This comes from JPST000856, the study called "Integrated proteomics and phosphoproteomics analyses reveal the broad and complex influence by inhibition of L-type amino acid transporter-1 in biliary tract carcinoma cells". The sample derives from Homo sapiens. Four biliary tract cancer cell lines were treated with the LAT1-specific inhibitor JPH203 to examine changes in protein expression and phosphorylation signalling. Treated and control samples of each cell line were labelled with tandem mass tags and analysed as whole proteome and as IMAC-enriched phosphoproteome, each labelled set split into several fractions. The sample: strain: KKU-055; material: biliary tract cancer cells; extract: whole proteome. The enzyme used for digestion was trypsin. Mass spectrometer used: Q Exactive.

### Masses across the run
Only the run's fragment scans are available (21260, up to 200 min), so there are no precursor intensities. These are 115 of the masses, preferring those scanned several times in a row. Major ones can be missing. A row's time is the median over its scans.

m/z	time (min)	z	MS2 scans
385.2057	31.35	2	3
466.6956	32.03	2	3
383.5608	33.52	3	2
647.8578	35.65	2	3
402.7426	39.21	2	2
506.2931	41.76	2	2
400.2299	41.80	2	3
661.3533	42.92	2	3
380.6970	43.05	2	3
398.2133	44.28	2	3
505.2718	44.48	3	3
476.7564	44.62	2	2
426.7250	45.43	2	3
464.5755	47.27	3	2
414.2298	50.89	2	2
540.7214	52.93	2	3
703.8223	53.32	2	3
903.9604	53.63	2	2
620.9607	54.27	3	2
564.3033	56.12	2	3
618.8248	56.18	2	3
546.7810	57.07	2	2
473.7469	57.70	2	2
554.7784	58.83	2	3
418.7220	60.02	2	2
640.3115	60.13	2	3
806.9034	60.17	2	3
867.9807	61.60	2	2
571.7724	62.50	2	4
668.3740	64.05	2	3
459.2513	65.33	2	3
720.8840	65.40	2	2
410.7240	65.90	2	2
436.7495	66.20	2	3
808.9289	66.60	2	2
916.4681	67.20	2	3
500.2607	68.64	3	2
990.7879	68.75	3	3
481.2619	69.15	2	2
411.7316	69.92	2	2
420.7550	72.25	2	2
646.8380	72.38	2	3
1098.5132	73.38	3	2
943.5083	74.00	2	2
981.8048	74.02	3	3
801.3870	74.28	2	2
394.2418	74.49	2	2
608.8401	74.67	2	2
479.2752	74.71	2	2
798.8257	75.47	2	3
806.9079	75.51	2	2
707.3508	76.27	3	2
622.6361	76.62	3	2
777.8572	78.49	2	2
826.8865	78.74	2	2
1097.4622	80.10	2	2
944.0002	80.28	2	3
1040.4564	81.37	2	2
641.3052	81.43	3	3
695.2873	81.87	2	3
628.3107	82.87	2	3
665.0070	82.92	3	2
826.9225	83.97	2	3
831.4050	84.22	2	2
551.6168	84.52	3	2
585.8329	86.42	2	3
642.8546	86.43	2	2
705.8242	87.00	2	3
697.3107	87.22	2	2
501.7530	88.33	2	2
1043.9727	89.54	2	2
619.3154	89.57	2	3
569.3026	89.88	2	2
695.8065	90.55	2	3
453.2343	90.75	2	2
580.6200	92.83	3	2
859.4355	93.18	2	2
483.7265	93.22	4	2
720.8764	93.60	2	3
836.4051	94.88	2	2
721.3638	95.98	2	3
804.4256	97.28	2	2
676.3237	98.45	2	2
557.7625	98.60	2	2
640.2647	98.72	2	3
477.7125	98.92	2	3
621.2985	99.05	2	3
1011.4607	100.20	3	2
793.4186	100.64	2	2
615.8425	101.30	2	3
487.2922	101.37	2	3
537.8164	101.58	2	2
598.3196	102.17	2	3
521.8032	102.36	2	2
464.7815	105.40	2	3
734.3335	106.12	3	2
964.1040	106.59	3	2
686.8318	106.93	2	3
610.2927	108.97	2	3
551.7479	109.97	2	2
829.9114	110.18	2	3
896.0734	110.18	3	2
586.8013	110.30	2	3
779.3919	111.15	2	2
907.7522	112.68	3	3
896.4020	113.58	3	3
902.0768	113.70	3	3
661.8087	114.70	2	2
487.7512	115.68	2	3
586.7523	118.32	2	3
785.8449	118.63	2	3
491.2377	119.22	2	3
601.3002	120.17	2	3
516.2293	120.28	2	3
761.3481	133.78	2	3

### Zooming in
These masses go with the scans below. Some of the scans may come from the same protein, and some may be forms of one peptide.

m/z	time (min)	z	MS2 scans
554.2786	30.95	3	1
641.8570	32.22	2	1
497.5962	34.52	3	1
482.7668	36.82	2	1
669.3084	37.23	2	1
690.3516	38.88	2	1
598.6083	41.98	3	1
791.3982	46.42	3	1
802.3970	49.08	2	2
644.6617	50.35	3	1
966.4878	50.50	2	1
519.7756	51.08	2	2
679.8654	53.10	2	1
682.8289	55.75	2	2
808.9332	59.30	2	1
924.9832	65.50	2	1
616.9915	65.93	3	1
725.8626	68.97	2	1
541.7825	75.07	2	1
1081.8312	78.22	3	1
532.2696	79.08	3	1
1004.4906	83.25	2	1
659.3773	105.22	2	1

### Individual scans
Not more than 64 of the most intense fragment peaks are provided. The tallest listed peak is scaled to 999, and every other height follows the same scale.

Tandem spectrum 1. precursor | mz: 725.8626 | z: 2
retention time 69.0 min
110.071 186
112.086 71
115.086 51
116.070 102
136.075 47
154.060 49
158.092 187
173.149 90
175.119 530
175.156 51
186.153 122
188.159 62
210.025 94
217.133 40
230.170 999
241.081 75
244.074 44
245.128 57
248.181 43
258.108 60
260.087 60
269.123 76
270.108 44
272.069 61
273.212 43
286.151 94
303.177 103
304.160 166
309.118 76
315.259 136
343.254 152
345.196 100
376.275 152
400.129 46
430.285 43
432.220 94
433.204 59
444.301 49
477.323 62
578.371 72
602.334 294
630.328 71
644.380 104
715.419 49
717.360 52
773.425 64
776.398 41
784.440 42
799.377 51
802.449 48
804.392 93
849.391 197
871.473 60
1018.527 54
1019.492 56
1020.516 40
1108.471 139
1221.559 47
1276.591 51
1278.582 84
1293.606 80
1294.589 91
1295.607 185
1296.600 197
Ions assigned: 112.086 [immonium R-NH3], 158.092 [y1-NH3+], 175.119 [y1+], 230.170 [tag ion], 260.087 [internal-SGD], 286.151 [y2-H2O+], 304.160 [y2+], 315.259 [a1+], 343.254 [b1+], 430.285 [b2+], 433.204 [y3+], 602.334 [b4+], 715.419 [b5+], 784.440 [b6-H2O+], 802.449 [b6+], 849.391 [y7+], 871.473 [b7-H2O+], 1018.527 [b8+], 1108.471 [y10+]
Proposed peptides:
* (tmt)-ISGDLSSEEER - 99%
Protein: Bromodomain and WD repeat-containing protein 1 (BRWD1, Q9NSI6)

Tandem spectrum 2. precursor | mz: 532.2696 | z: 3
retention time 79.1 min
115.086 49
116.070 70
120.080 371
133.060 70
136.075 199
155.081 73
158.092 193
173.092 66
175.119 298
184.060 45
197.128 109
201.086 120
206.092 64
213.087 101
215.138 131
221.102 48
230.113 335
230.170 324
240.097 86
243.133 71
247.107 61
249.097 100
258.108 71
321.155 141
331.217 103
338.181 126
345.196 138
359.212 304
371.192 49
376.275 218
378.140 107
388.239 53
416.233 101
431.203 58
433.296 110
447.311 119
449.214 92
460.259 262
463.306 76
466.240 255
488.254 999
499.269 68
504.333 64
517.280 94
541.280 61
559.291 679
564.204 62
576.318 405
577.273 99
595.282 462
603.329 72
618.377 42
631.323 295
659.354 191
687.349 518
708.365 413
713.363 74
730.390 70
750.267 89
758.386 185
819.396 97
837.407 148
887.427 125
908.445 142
Ions assigned: 136.075 [immonium Y], 158.092 [y1-NH3+], 173.092 [internal-EA-CO], 175.119 [y1+], 201.086 [internal-EA], 215.138 [internal-EI-CO], 230.113 [internal-EQ-CO], 230.170 [tag ion], 240.097 [internal-EQ-H2O], 243.133 [internal-EI], 258.108 [internal-EQ], 321.155 [y2-NH3+], 331.217 [a1+], 338.181 [y2+], 359.212 [b1+], 371.192 [internal-IEQ], 449.214 [y3-NH3+], 460.259 [a2+], 466.240 [y3+], 488.254 [b2+], 541.280 [b3-H2O+], 559.291 [b3+], 577.273 [y4-H2O+], 595.282 [y4+], 659.354 [a4+], 687.349 [b4+], 708.365 [y5+], 730.390 [a5+], 758.386 [b5+], 819.396 [y6-H2O+], 837.407 [y6+], 887.427 [b6+], 908.445 [y7+]
Proposed peptides:
* (tmt)-EEAQAEIEQYR - 99%
Protein: V-type proton ATPase subunit G 1 (ATP6V1G1, O75348)

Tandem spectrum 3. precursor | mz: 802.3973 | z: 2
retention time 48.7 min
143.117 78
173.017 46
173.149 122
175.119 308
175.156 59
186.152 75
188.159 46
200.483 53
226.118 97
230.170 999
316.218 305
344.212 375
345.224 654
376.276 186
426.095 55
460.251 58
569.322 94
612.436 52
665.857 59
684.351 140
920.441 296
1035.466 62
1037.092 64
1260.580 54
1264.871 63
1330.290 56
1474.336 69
Ions assigned: 175.119 [y1+], 226.118 [internal-PQ], 230.170 [tag ion], 316.218 [a1+], 344.212 [b1+], 345.224 [y3+], 460.251 [y4+], 569.322 [b3+], 684.351 [b4+], 920.441 [y9+], 1035.466 [y10+], 1260.580 [y12+]
Proposed peptides:
* (tmt)-NPQN(deam)SSQSADGLR - 99%
Protein: Splicing factor U2AF 35 kDa subunit (U2AF1, Q01081)

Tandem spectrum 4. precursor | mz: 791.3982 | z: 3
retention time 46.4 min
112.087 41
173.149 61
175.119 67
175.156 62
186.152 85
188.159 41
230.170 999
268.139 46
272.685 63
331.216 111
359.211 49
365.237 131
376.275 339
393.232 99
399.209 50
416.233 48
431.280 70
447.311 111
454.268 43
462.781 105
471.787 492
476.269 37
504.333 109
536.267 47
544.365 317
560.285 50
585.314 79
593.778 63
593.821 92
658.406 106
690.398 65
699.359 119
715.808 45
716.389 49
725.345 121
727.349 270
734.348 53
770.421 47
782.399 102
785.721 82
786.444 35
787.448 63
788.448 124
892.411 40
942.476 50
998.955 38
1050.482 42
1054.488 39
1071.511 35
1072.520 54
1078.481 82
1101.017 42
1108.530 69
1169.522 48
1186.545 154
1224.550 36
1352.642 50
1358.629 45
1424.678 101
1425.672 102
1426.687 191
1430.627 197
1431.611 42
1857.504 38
Ions assigned: 112.087 [immonium R-NH3], 230.170 [tag ion], 272.685 [y3++], 376.275 [y1+], 399.209 [internal-QRN], 447.311 [y2+], 471.787 [y6++], 536.267 [b7++], 544.365 [y3+], 585.314 [b3-NH3+], 593.778 [b8++], 593.821 [y8++], 658.406 [y4+], 699.359 [b4-NH3+], 715.808 [b10++], 716.389 [b4+], 785.721 [precursor-NH3+++], 942.476 [b6+], 998.955 [b15++], 1054.488 [b7-NH3+], 1071.511 [b7+], 1169.522 [b8-NH3+], 1186.545 [b8+], 1430.627 [b10+]
Proposed peptides:
* (tmt)-SRENPEEDEDQRNPAK(tmt) - 99%
Protein: Sterol O-acyltransferase 1 (SOAT1, P35610)

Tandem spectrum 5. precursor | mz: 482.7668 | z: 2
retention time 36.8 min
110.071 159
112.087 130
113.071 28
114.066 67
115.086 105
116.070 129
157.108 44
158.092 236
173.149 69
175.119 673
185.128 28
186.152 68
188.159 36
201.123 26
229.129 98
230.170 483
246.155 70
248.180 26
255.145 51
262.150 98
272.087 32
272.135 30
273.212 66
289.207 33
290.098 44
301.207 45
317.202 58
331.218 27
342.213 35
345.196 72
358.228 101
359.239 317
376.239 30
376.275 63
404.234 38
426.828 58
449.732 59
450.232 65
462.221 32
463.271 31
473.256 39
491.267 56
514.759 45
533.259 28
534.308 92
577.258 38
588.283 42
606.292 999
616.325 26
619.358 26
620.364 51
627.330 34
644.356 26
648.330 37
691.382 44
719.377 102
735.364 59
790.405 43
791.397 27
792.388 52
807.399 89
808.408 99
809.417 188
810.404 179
Ions assigned: 112.087 [immonium R-NH3], 157.108 [y1-H2O+], 158.092 [y1-NH3+], 175.119 [y1+], 185.128 [internal-IA], 229.129 [y2-NH3+], 230.170 [tag ion], 246.155 [y2+], 272.087 [internal-SSD-H2O], 289.207 [a1+], 290.098 [internal-SSD], 317.202 [b1+], 342.213 [y3-NH3+], 359.239 [y3+], 376.239 [a2+], 404.234 [b2+], 463.271 [a3+], 473.256 [b3-H2O+], 491.267 [b3+], 588.283 [b4-H2O+], 606.292 [b4+], 648.330 [y6+], 691.382 [a5+], 719.377 [b5+], 790.405 [b6+]
Proposed peptides:
* (tmt)-SSSDIAR - 50%
* (tmt)-SSSDLAR - 50%
The I/L forms fit the peaks equally well.
Protein: Polyhomeotic-like protein 1 (PHC1, P78364) (or a close relative)

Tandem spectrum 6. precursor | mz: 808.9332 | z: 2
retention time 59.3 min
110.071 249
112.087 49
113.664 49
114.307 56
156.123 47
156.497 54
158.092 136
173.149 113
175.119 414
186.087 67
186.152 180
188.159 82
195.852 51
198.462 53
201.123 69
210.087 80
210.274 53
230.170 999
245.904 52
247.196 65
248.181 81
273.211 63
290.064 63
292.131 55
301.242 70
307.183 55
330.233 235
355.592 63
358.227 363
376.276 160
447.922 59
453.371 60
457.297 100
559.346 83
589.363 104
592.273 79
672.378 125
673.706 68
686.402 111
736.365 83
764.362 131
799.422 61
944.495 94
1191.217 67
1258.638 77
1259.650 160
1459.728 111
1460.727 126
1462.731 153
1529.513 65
Ions assigned: none made
Proposed peptides: unidentified

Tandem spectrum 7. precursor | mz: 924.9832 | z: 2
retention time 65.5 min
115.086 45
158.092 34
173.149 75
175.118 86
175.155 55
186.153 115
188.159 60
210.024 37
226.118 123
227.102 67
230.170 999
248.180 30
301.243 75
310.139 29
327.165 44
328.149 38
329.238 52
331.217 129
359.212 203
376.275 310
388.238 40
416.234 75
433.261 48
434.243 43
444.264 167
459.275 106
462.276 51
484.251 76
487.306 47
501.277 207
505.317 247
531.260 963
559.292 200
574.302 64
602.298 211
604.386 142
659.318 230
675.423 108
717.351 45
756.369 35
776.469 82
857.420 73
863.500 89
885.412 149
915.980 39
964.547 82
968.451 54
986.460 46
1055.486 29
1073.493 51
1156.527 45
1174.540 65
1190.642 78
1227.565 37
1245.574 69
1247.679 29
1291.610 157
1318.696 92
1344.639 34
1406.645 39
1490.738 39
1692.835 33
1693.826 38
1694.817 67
Ions assigned: 226.118 [internal-AGP], 227.102 [internal-PE], 230.170 [tag ion], 310.139 [internal-PET-H2O], 328.149 [internal-PET], 331.217 [a1+], 359.212 [b1+], 376.275 [y1+], 388.238 [a2+], 416.234 [b2+], 487.306 [y2-H2O+], 505.317 [y2+], 531.260 [b3+], 574.302 [a4+], 602.298 [b4+], 604.386 [y3+], 659.318 [b5+], 675.423 [y4+], 756.369 [b6+], 776.469 [y5+], 857.420 [a7+], 863.500 [y6+], 885.412 [b7+], 915.980 [precursor-H2O++], 964.547 [y7+], 968.451 [b8-H2O+], 986.460 [b8+], 1055.486 [b9-H2O+], 1073.493 [b9+], 1156.527 [b10-H2O+], 1174.540 [b10+], 1190.642 [y9+], 1227.565 [b11-H2O+], 1245.574 [b11+], 1318.696 [y11+], 1344.639 [b12+], 1490.738 [y13+]
Proposed peptides:
* (tmt)-EGDAGPETSTAVEK(tmt) - 99%
Protein: Transmembrane protein 128 (TMEM128, Q5BJH2)

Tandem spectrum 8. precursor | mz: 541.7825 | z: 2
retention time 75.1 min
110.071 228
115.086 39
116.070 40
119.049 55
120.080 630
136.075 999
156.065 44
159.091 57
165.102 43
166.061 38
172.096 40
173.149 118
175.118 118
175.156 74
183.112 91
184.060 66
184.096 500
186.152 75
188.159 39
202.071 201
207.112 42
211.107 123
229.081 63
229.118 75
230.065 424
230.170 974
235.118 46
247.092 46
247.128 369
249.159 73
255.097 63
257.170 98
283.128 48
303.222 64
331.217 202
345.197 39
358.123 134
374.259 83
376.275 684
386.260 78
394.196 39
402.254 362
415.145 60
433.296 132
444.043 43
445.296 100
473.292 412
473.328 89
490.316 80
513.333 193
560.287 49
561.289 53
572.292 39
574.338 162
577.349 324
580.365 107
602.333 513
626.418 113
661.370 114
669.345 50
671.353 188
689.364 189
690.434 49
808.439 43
Ions assigned: none made
Proposed peptides: no confident match

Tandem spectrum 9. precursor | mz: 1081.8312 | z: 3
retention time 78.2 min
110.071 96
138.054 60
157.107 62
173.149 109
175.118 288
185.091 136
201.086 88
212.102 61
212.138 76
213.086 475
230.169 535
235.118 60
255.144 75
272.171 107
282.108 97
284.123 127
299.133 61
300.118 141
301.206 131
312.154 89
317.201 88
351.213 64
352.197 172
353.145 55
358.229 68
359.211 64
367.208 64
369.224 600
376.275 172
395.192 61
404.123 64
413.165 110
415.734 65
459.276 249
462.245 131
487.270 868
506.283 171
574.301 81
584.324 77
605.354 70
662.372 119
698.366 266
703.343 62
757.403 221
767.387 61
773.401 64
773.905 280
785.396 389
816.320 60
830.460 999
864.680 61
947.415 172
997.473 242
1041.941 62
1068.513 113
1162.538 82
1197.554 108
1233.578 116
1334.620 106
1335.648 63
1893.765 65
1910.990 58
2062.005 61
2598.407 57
Ions assigned: 110.071 [immonium H], 157.107 [y1-H2O+], 175.118 [y1+], 185.091 [internal-SP], 201.086 [internal-AE], 212.102 [internal-PN], 213.086 [internal-PD], 230.169 [tag ion], 235.118 [internal-HP], 255.144 [y2-NH3+], 272.171 [y2+], 282.108 [internal-SPD-H2O], 284.123 [internal-GEP], 299.133 [internal-PNS], 300.118 [internal-SPD], 301.206 [b1+], 312.154 [internal-PDV], 351.213 [y3-H2O+], 352.197 [y3-NH3+], 358.229 [b2+], 367.208 [y7++], 369.224 [y3+], 404.123 [internal-AGC(cam)D], 413.165 [internal-PDAE], 415.734 [y8++], 459.276 [a3+], 462.245 [internal-PAGVH], 487.270 [b3+], 506.283 [y4+], 584.324 [b4+], 605.354 [y5+], 662.372 [y6+], 698.366 [b5+], 757.403 [a6+], 767.387 [b6-H2O+], 785.396 [b6+], 830.460 [y8+], 997.473 [b8+], 1068.513 [b9+], 1162.538 [y11+], 1197.554 [b10+], 1233.578 [y12+], 1334.620 [y13+]
Proposed peptides:
* (tmt)-AGEPNSPDAEEANSPDVTAGC(cam)DPAGVHPPR - 99%
Protein: RNA cytosine C(5)-methyltransferase NSUN2 (NSUN2, Q08J23)

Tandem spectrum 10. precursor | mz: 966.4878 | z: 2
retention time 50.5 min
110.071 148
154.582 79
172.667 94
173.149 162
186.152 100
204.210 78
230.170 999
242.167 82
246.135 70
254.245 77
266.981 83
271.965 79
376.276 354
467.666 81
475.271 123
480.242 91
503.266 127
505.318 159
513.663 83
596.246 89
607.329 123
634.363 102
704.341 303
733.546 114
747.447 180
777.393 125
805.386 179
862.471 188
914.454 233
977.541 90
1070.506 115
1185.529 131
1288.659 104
Ions assigned: 110.071 [immonium H], 230.170 [tag ion], 376.276 [y1+], 475.271 [a3+], 503.266 [b3+], 505.318 [y2+], 634.363 [y3+], 704.341 [b5+], 747.447 [y4+], 777.393 [a6+], 805.386 [b6+], 862.471 [y5+], 1070.506 [b8+], 1185.529 [b9+]
Proposed peptides:
* (tmt)-SGESNTHQDIEEK(tmt) - 99%
Protein: ATP-dependent clpX-like chaperone, mitochondrial (CLPX, O76031)

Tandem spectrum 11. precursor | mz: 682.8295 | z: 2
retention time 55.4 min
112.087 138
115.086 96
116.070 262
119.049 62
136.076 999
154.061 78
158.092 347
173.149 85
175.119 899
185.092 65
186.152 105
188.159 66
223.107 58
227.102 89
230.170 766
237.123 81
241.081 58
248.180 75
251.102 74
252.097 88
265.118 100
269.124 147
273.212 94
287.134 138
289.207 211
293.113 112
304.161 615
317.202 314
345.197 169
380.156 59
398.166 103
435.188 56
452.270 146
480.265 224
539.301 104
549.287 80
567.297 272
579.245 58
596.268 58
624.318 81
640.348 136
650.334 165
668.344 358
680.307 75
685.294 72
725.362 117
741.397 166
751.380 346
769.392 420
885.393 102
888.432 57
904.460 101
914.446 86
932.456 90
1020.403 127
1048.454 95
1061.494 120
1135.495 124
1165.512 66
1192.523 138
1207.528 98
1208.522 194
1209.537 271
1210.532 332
Ions assigned: 112.087 [immonium R-NH3], 136.076 [immonium Y], 158.092 [y1-NH3+], 175.119 [y1+], 223.107 [internal-YS-CO], 230.170 [tag ion], 237.123 [internal-TY-CO], 251.102 [internal-YS], 265.118 [internal-TY], 287.134 [y2-NH3+], 289.207 [a1+], 293.113 [internal-YE], 304.161 [y2+], 317.202 [b1+], 452.270 [a2+], 480.265 [b2+], 539.301 [a3+], 549.287 [b3-H2O+], 567.297 [b3+], 579.245 [y4-NH3+], 596.268 [y4+], 640.348 [a4+], 650.334 [b4-H2O+], 668.344 [b4+], 741.397 [a5+], 751.380 [b5-H2O+], 769.392 [b5+], 885.393 [y7+], 904.460 [a6+], 914.446 [b6-H2O+], 932.456 [b6+], 1048.454 [y8+], 1061.494 [b7+]
Proposed peptides:
* (tmt)-SYSTTYEER - 99%
Protein: Neutral amino acid transporter B(0) (SLC1A5, Q15758)

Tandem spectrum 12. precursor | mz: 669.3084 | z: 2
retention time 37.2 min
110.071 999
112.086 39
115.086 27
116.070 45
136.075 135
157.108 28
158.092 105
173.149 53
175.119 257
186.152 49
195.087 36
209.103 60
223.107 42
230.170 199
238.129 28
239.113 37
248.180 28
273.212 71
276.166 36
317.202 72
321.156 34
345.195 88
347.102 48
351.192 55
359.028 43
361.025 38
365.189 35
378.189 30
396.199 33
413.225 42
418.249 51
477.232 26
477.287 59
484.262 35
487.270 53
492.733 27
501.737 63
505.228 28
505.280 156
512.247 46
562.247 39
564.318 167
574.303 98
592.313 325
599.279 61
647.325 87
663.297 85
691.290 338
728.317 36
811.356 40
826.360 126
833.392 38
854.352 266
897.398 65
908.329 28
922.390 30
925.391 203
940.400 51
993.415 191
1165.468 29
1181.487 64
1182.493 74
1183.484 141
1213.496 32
Ions assigned: 110.071 [immonium H], 112.086 [immonium R-NH3], 136.075 [immonium Y], 157.108 [y1-H2O+], 158.092 [y1-NH3+], 175.119 [y1+], 209.103 [internal-AH], 230.170 [tag ion], 239.113 [internal-HT], 276.166 [y2+], 317.202 [a1+], 345.195 [b1+], 347.102 [internal-C(cam)GE], 396.199 [y3-NH3+], 413.225 [y3+], 477.232 [a2+], 484.262 [y4+], 505.228 [b2+], 562.247 [b3+], 647.325 [y5+], 663.297 [a4+], 691.290 [b4+], 826.360 [a5+], 833.392 [y7+], 854.352 [b5+], 897.398 [a6+], 925.391 [b6+], 993.415 [y8+]
Proposed peptides:
* (tmt)-DC(cam)GEYAHTR - 99%
Protein: Small ribosomal subunit protein uS2m (MRPS2, Q9Y399)
Apparently also in the isolation window: (tmt)-STSSHGTDEM(ox)ESSSYR [z=3] - 418.249 [b2+], 505.280 [b3+], 512.247 [y4+], 592.313 [b4+], 599.279 [y5+], 728.317 [y6+]

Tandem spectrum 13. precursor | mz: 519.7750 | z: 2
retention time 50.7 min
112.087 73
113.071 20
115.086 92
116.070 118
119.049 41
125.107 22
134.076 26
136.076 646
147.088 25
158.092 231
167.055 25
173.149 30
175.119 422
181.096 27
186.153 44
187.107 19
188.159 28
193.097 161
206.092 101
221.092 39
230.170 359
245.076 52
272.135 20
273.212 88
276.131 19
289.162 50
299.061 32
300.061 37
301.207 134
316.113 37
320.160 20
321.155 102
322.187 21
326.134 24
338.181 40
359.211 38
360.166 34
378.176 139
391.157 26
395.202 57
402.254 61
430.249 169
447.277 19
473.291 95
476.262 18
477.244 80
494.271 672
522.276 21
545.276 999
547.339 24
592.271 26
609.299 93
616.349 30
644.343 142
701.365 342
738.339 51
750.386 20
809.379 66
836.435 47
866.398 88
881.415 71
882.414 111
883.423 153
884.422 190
Ions assigned: 112.087 [immonium R-NH3], 136.076 [immonium Y], 158.092 [y1-NH3+], 175.119 [y1+], 193.097 [internal-GY-CO], 221.092 [internal-GY], 230.170 [tag ion], 245.076 [internal-ED], 273.212 [a1+], 301.207 [b1+], 320.160 [internal-VGY], 321.155 [y2-NH3+], 338.181 [y2+], 378.176 [y3-NH3+], 395.202 [y3+], 402.254 [a2+], 430.249 [b2+], 476.262 [y4-H2O+], 477.244 [y4-NH3+], 494.271 [y4+], 545.276 [b3+], 592.271 [y5-NH3+], 609.299 [y5+], 616.349 [a4+], 644.343 [b4+], 701.365 [b5+], 738.339 [y6+]
Proposed peptides:
* (tmt)-AEDVGYR - 99%
Protein: U3 small nucleolar RNA-associated protein 14 homolog A (UTP14A, Q9BVJ6)

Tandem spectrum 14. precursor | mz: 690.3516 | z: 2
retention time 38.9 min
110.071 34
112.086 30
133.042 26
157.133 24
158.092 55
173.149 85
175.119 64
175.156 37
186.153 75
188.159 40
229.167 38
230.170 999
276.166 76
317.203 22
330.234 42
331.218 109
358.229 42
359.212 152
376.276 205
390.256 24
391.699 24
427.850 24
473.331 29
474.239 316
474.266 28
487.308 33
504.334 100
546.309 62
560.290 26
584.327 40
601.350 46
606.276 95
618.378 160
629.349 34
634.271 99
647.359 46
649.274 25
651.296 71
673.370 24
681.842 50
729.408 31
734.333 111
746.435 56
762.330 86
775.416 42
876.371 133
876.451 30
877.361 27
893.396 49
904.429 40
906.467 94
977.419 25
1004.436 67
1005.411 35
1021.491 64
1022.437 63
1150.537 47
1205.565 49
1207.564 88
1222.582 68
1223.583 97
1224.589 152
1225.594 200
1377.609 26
Ions assigned: 133.042 [immonium C(cam)], 230.170 [tag ion], 331.218 [a1+], 359.212 [b1+], 376.276 [y1+], 474.239 [b2+], 487.308 [y2-NH3+], 504.334 [y2+], 601.350 [y3-NH3+], 606.276 [a3+], 618.378 [y3+], 634.271 [b3+], 681.842 [precursor-NH3++], 729.408 [y4-NH3+], 734.333 [a4+], 746.435 [y4+], 762.330 [b4+], 876.371 [b5+], 906.467 [y5+], 1004.436 [b6+], 1021.491 [y6+]
Proposed peptides:
* (tmt)-EDC(cam)QNQK(tmt) - 99%
Protein: E3 ubiquitin-protein ligase UHRF2 (UHRF2, Q96PU4)

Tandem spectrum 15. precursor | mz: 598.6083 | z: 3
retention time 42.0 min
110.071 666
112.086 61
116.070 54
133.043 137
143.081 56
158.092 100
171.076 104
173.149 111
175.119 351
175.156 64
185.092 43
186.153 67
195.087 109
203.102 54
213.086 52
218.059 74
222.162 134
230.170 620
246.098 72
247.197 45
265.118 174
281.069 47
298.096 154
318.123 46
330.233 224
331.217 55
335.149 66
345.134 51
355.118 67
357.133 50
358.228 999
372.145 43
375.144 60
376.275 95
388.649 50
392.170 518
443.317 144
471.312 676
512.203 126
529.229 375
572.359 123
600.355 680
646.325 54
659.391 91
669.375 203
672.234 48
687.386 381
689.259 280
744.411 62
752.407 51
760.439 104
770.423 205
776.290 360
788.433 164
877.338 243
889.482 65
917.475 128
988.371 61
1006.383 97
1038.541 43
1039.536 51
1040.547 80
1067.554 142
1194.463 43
Ions assigned: 110.071 [immonium H], 112.086 [immonium R-NH3], 133.043 [immonium C(cam)], 158.092 [y1-NH3+], 175.119 [y1+], 195.087 [internal-HG], 218.059 [internal-GC(cam)], 230.170 [tag ion], 265.118 [y4++], 298.096 [internal-C(cam)H], 318.123 [y2-NH3+], 330.233 [a1+], 335.149 [y2+], 345.134 [y5++], 355.118 [internal-C(cam)HG], 358.228 [b1+], 375.144 [y3-NH3+], 388.649 [y6++], 392.170 [y3+], 443.317 [a2+], 471.312 [b2+], 512.203 [y4-NH3+], 529.229 [y4+], 572.359 [a3+], 600.355 [b3+], 659.391 [a4+], 669.375 [b4-H2O+], 672.234 [y5-NH3+], 687.386 [b4+], 689.259 [y5+], 760.439 [a5+], 770.423 [b5-H2O+], 776.290 [y6+], 788.433 [b5+], 877.338 [y7+], 889.482 [a6+], 917.475 [b6+], 988.371 [y8-H2O+], 1006.383 [y8+], 1194.463 [y10+]
Proposed peptides:
* (tmt)-QIESTETSC(cam)HGC(cam)R - 99%
Protein: E3 ubiquitin-protein ligase RNF114 (RNF114, Q9Y508)

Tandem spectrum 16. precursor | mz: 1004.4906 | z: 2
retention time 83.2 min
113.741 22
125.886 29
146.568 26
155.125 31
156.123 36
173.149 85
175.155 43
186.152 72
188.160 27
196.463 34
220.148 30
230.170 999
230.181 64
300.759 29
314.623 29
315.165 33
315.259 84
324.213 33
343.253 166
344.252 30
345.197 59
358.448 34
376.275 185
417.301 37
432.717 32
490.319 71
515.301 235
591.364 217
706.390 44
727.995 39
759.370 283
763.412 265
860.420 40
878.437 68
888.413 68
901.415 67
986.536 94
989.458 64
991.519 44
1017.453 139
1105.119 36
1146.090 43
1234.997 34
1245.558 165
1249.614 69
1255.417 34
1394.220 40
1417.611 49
Ions assigned: 230.170 [tag ion], 315.259 [a1+], 343.253 [b1+], 376.275 [y1+], 490.319 [y2+], 515.301 [b3+], 591.364 [y3+], 706.390 [y4+], 759.370 [b5+], 763.412 [y5+], 860.420 [y6-H2O+], 878.437 [y6+], 888.413 [b6+], 989.458 [a7+], 991.519 [y7+], 1017.453 [b7+], 1245.558 [b9+], 1249.614 [y9+], 1417.611 [b11+]
Proposed peptides:
* (tmt)-LGDEDEEIDGDTNK(tmt) - 99%
Protein: DNA polymerase alpha catalytic subunit (POLA1, P09884)

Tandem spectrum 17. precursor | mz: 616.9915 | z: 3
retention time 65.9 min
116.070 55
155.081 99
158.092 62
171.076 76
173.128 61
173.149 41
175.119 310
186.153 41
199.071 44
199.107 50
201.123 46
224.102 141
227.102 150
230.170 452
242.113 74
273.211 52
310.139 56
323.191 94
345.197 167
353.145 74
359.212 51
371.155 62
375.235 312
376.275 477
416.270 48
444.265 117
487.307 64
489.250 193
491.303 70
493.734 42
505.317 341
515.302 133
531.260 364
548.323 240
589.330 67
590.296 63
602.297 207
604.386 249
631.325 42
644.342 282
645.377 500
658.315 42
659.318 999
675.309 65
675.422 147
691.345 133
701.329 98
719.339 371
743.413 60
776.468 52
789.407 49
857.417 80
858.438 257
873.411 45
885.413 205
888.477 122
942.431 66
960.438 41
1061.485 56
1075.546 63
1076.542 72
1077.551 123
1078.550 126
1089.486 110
Same neutral mass as scan 7, in a different charge state and at about the same time. Recurring here: that scan's b4+, b5+, b7+, y1+, y2+, y3+, y4+ and y5+.
Ions assigned: 230.170 [tag ion], 359.212 [b1+], 376.275 [y1+], 487.307 [y2-H2O+], 505.317 [y2+], 531.260 [b3+], 602.297 [b4+], 604.386 [y3+], 631.325 [a5+], 659.318 [b5+], 675.422 [y4+], 776.468 [y5+], 857.417 [a7+], 885.413 [b7+]
Proposed peptides:
* (tmt)-EGDAGPETSTAVEK(tmt) - 99%
Protein: Transmembrane protein 128 (TMEM128, Q5BJH2)
Apparently also in the isolation window: (tmt)-DVAEVDTVR [z=2] - 175.119 [y1+], 375.235 [y3+], 444.265 [b2+], 515.302 [b3+], 589.330 [y5+], 644.342 [b4+], 743.413 [b5+], 789.407 [y7+], 858.438 [b6+], 888.477 [y8+]

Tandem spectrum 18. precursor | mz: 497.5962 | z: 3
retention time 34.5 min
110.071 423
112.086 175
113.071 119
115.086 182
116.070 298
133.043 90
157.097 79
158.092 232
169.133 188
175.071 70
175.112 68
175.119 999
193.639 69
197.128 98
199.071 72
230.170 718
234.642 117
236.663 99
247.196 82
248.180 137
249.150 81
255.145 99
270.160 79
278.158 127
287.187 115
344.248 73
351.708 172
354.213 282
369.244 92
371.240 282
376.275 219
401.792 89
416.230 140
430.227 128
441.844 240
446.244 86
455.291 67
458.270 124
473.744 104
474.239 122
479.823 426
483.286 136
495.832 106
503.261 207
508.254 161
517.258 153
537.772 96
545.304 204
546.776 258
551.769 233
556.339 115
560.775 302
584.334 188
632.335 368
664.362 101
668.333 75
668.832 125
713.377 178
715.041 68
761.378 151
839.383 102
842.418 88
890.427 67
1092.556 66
Ions assigned: 112.086 [immonium R-NH3], 158.092 [y1-NH3+], 169.133 [internal-PV-CO], 175.071 [internal-SS], 175.119 [y1+], 193.639 [b1++], 197.128 [internal-PV], 230.170 [tag ion], 354.213 [y3-NH3+], 371.240 [y3+], 430.227 [b5++], 458.270 [y4+], 473.744 [b6++], 483.286 [b2-NH3+], 508.254 [b7-H2O++], 517.258 [b7++], 545.304 [y5+], 551.769 [b8-H2O++], 560.775 [b8++], 584.334 [b3-NH3+], 632.335 [y6+], 713.377 [b4-NH3+], 761.378 [y7+], 842.418 [b5-NH3+], 890.427 [y8+]
Proposed peptides:
* (tmt)-RNTEESSSPVR - 99%
Protein: Zinc finger CCCH domain-containing protein 13 (ZC3H13, Q5T200)

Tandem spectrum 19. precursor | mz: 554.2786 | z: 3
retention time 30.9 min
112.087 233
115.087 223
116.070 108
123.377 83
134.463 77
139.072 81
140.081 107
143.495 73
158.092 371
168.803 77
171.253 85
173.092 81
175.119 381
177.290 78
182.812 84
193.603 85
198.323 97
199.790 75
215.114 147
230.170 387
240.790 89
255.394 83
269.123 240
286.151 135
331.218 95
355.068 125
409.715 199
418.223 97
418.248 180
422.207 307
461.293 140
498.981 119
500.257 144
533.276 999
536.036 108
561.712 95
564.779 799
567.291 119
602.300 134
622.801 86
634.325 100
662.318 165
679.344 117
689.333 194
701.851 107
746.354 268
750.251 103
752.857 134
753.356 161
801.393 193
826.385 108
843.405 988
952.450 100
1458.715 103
Ions assigned: 112.087 [immonium R-NH3], 158.092 [y1-NH3+], 175.119 [y1+], 215.114 [y2-NH3+], 230.170 [tag ion], 286.151 [internal-ER], 331.218 [b1+], 409.715 [b5++], 418.248 [b2+], 422.207 [y9++], 500.257 [y10++], 533.276 [b3+], 564.779 [y11++], 602.300 [y6+], 622.801 [b10++], 634.325 [a4+], 662.318 [b4+], 689.333 [y7+], 746.354 [y8+], 801.393 [b5-NH3+], 826.385 [y9-NH3+], 843.405 [y9+]
Proposed peptides:
* (tmt)-TSN(deam)ERPGSGQGQGR - 99%
Protein: Smad nuclear-interacting protein 1 (SNIP1, Q8TAD8)

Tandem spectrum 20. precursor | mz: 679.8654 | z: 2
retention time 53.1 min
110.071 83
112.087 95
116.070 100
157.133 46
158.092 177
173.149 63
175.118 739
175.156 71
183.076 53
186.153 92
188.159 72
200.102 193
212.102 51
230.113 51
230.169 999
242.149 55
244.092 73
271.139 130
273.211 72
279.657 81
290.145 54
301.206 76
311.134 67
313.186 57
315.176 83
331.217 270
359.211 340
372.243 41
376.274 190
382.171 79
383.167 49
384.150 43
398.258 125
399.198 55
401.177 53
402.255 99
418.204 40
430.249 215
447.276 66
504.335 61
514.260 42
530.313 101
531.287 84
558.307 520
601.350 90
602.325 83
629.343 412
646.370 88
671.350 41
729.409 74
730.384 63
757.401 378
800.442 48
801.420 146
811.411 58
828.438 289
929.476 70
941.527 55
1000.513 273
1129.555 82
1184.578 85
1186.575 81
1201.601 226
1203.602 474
Ions assigned: 112.087 [immonium R-NH3], 158.092 [y1-NH3+], 175.118 [y1+], 200.102 [internal-AQ], 230.169 [tag ion], 242.149 [internal-LQ], 244.092 [internal-QD], 271.139 [internal-AQA], 290.145 [y2+], 313.186 [internal-QAL], 331.217 [a1+], 359.211 [b1+], 399.198 [internal-AQAQ], 401.177 [y3-NH3+], 402.255 [a2+], 418.204 [y3+], 430.249 [b2+], 514.260 [y4-NH3+], 530.313 [a3+], 531.287 [y4+], 558.307 [b3+], 601.350 [a4+], 602.325 [y5+], 629.343 [b4+], 671.350 [precursor-NH3++], 729.409 [a5+], 730.384 [y6+], 757.401 [b5+], 800.442 [a6+], 801.420 [y7+], 811.411 [b6-NH3+], 828.438 [b6+], 929.476 [y8+], 941.527 [b7+], 1000.513 [y9+]
Proposed peptides:
* (tmt)-EAQAQALQDR - 99%
Protein: Rootletin (CROCC, Q5TZA2)

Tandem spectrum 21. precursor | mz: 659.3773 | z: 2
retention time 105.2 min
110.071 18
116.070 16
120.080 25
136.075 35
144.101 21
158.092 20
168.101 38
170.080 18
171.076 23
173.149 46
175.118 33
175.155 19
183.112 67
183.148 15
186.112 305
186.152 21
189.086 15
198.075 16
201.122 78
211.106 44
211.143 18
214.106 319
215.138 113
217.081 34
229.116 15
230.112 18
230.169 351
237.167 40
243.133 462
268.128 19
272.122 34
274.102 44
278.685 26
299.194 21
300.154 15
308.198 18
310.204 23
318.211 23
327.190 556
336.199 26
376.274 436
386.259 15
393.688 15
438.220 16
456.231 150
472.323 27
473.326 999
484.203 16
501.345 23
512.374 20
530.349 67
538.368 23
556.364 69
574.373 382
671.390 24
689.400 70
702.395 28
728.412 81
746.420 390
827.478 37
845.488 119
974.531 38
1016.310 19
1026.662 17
Ions assigned: none made
Proposed peptides: unknown

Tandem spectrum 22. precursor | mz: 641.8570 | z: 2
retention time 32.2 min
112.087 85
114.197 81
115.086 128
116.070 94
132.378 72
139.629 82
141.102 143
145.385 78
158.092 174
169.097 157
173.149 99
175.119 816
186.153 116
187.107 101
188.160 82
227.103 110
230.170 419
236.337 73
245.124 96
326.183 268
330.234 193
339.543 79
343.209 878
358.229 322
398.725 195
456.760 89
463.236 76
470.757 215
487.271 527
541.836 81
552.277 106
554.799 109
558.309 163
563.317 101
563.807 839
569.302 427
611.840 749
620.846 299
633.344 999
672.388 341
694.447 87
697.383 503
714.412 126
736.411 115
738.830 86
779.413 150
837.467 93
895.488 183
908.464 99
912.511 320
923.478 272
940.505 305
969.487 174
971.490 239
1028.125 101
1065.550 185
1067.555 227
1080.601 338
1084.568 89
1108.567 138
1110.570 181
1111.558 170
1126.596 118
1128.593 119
Ions assigned: 112.087 [immonium R-NH3], 141.102 [internal-PA-CO], 158.092 [y1-NH3+], 169.097 [internal-PA], 175.119 [y1+], 227.103 [internal-PE], 230.170 [tag ion], 326.183 [y3-NH3+], 330.234 [a1+], 343.209 [y3+], 358.229 [b1+], 398.725 [y7++], 470.757 [b6++], 487.271 [b2+], 552.277 [y5-NH3+], 554.799 [b8++], 558.309 [b3+], 569.302 [y5+], 633.344 [precursor-NH3++], 697.383 [b4-NH3+], 714.412 [b4+], 779.413 [y7-NH3+], 908.464 [y8-NH3+], 912.511 [a6+], 923.478 [b6-NH3+], 940.505 [b6+]
Proposed peptides:
* (tmt)-QEARPEPAR - 99%
Protein: Double-stranded RNA-specific adenosine deaminase (ADAR, P55265)

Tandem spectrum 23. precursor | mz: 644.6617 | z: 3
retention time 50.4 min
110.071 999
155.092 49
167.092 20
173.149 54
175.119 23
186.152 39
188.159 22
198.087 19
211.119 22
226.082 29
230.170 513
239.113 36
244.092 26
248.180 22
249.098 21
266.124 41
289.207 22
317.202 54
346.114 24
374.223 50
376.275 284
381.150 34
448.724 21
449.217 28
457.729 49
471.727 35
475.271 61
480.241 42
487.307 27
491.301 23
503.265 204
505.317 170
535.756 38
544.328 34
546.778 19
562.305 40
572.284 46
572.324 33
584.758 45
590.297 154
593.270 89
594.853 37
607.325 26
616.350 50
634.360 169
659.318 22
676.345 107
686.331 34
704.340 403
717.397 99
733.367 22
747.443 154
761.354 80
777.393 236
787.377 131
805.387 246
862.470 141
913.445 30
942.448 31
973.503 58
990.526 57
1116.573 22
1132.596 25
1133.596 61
The same neutral mass as scan 10, in a different charge state and at about the same time. The peaks in common include that scan's b3+, b5+, b6+, y1+, y2+, y3+, y4+ and y5+.
Ions assigned: 110.071 [immonium H], 211.119 [internal-TH-CO], 230.170 [tag ion], 239.113 [internal-TH], 244.092 [internal-QD], 266.124 [internal-HQ], 289.207 [a1+], 317.202 [b1+], 374.223 [b2+], 376.275 [y1+], 381.150 [internal-HQD], 471.727 [b7++], 475.271 [a3+], 487.307 [y2-H2O+], 503.265 [b3+], 505.317 [y2+], 535.756 [b8++], 562.305 [a4+], 572.284 [b4-H2O+], 584.758 [b9-NH3++], 590.297 [b4+], 593.270 [b9++], 616.350 [y3-H2O+], 634.360 [y3+], 676.345 [a5+], 686.331 [b5-H2O+], 704.340 [b5+], 747.443 [y4+], 777.393 [a6+], 787.377 [b6-H2O+], 805.387 [b6+], 862.470 [y5+], 942.448 [b7+], 973.503 [y6-NH3+], 990.526 [y6+]
Proposed peptides:
* (tmt)-SGESNTHQDIEEK(tmt) - 99%
Protein: ATP-dependent clpX-like chaperone, mitochondrial (CLPX, O76031)

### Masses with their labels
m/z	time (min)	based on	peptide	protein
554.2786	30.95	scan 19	(tmt)-TSN(deam)ERPGSGQGQGR	SNIP1
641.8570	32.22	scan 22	(tmt)-QEARPEPAR	ADAR
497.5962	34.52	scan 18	(tmt)-RNTEESSSPVR	ZC3H13
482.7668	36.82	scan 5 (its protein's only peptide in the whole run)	(tmt)-SSSDIAR (I or L uncertain)	PHC1 (or a close relative) (rests on one peptide)
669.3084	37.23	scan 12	(tmt)-DC(cam)GEYAHTR	MRPS2
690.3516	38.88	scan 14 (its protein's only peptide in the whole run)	(tmt)-EDC(cam)QNQK(tmt)	UHRF2 (rests on one peptide)
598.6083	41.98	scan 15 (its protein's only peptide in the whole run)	(tmt)-QIESTETSC(cam)HGC(cam)R	RNF114 (rests on one peptide)
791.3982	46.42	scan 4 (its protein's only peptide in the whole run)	(tmt)-SRENPEEDEDQRNPAK(tmt)	SOAT1 (rests on one peptide)
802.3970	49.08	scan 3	(tmt)-NPQN(deam)SSQSADGLR	U2AF1
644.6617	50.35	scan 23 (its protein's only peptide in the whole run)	(tmt)-SGESNTHQDIEEK(tmt)	CLPX (rests on one peptide)
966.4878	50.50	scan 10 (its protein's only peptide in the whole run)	(tmt)-SGESNTHQDIEEK(tmt)	CLPX (rests on one peptide)
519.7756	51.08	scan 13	(tmt)-AEDVGYR	UTP14A
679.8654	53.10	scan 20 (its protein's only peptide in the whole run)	(tmt)-EAQAQALQDR	CROCC (rests on one peptide)
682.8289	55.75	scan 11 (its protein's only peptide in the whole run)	(tmt)-SYSTTYEER	SLC1A5 (rests on one peptide)
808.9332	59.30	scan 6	not assigned	-
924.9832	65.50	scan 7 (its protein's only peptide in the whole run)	(tmt)-EGDAGPETSTAVEK(tmt)	TMEM128 (rests on one peptide)
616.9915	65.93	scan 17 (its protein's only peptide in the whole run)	(tmt)-EGDAGPETSTAVEK(tmt)	TMEM128 (rests on one peptide)
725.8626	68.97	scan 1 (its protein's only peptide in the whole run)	(tmt)-ISGDLSSEEER	BRWD1 (rests on one peptide)
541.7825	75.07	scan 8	not assigned	-
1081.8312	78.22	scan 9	(tmt)-AGEPNSPDAEEANSPDVTAGC(cam)DPAGVHPPR	NSUN2
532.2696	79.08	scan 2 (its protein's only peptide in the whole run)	(tmt)-EEAQAEIEQYR	ATP6V1G1 (rests on one peptide)
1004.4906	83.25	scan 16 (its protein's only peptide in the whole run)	(tmt)-LGDEDEEIDGDTNK(tmt)	POLA1 (rests on one peptide)
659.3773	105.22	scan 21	not assigned	-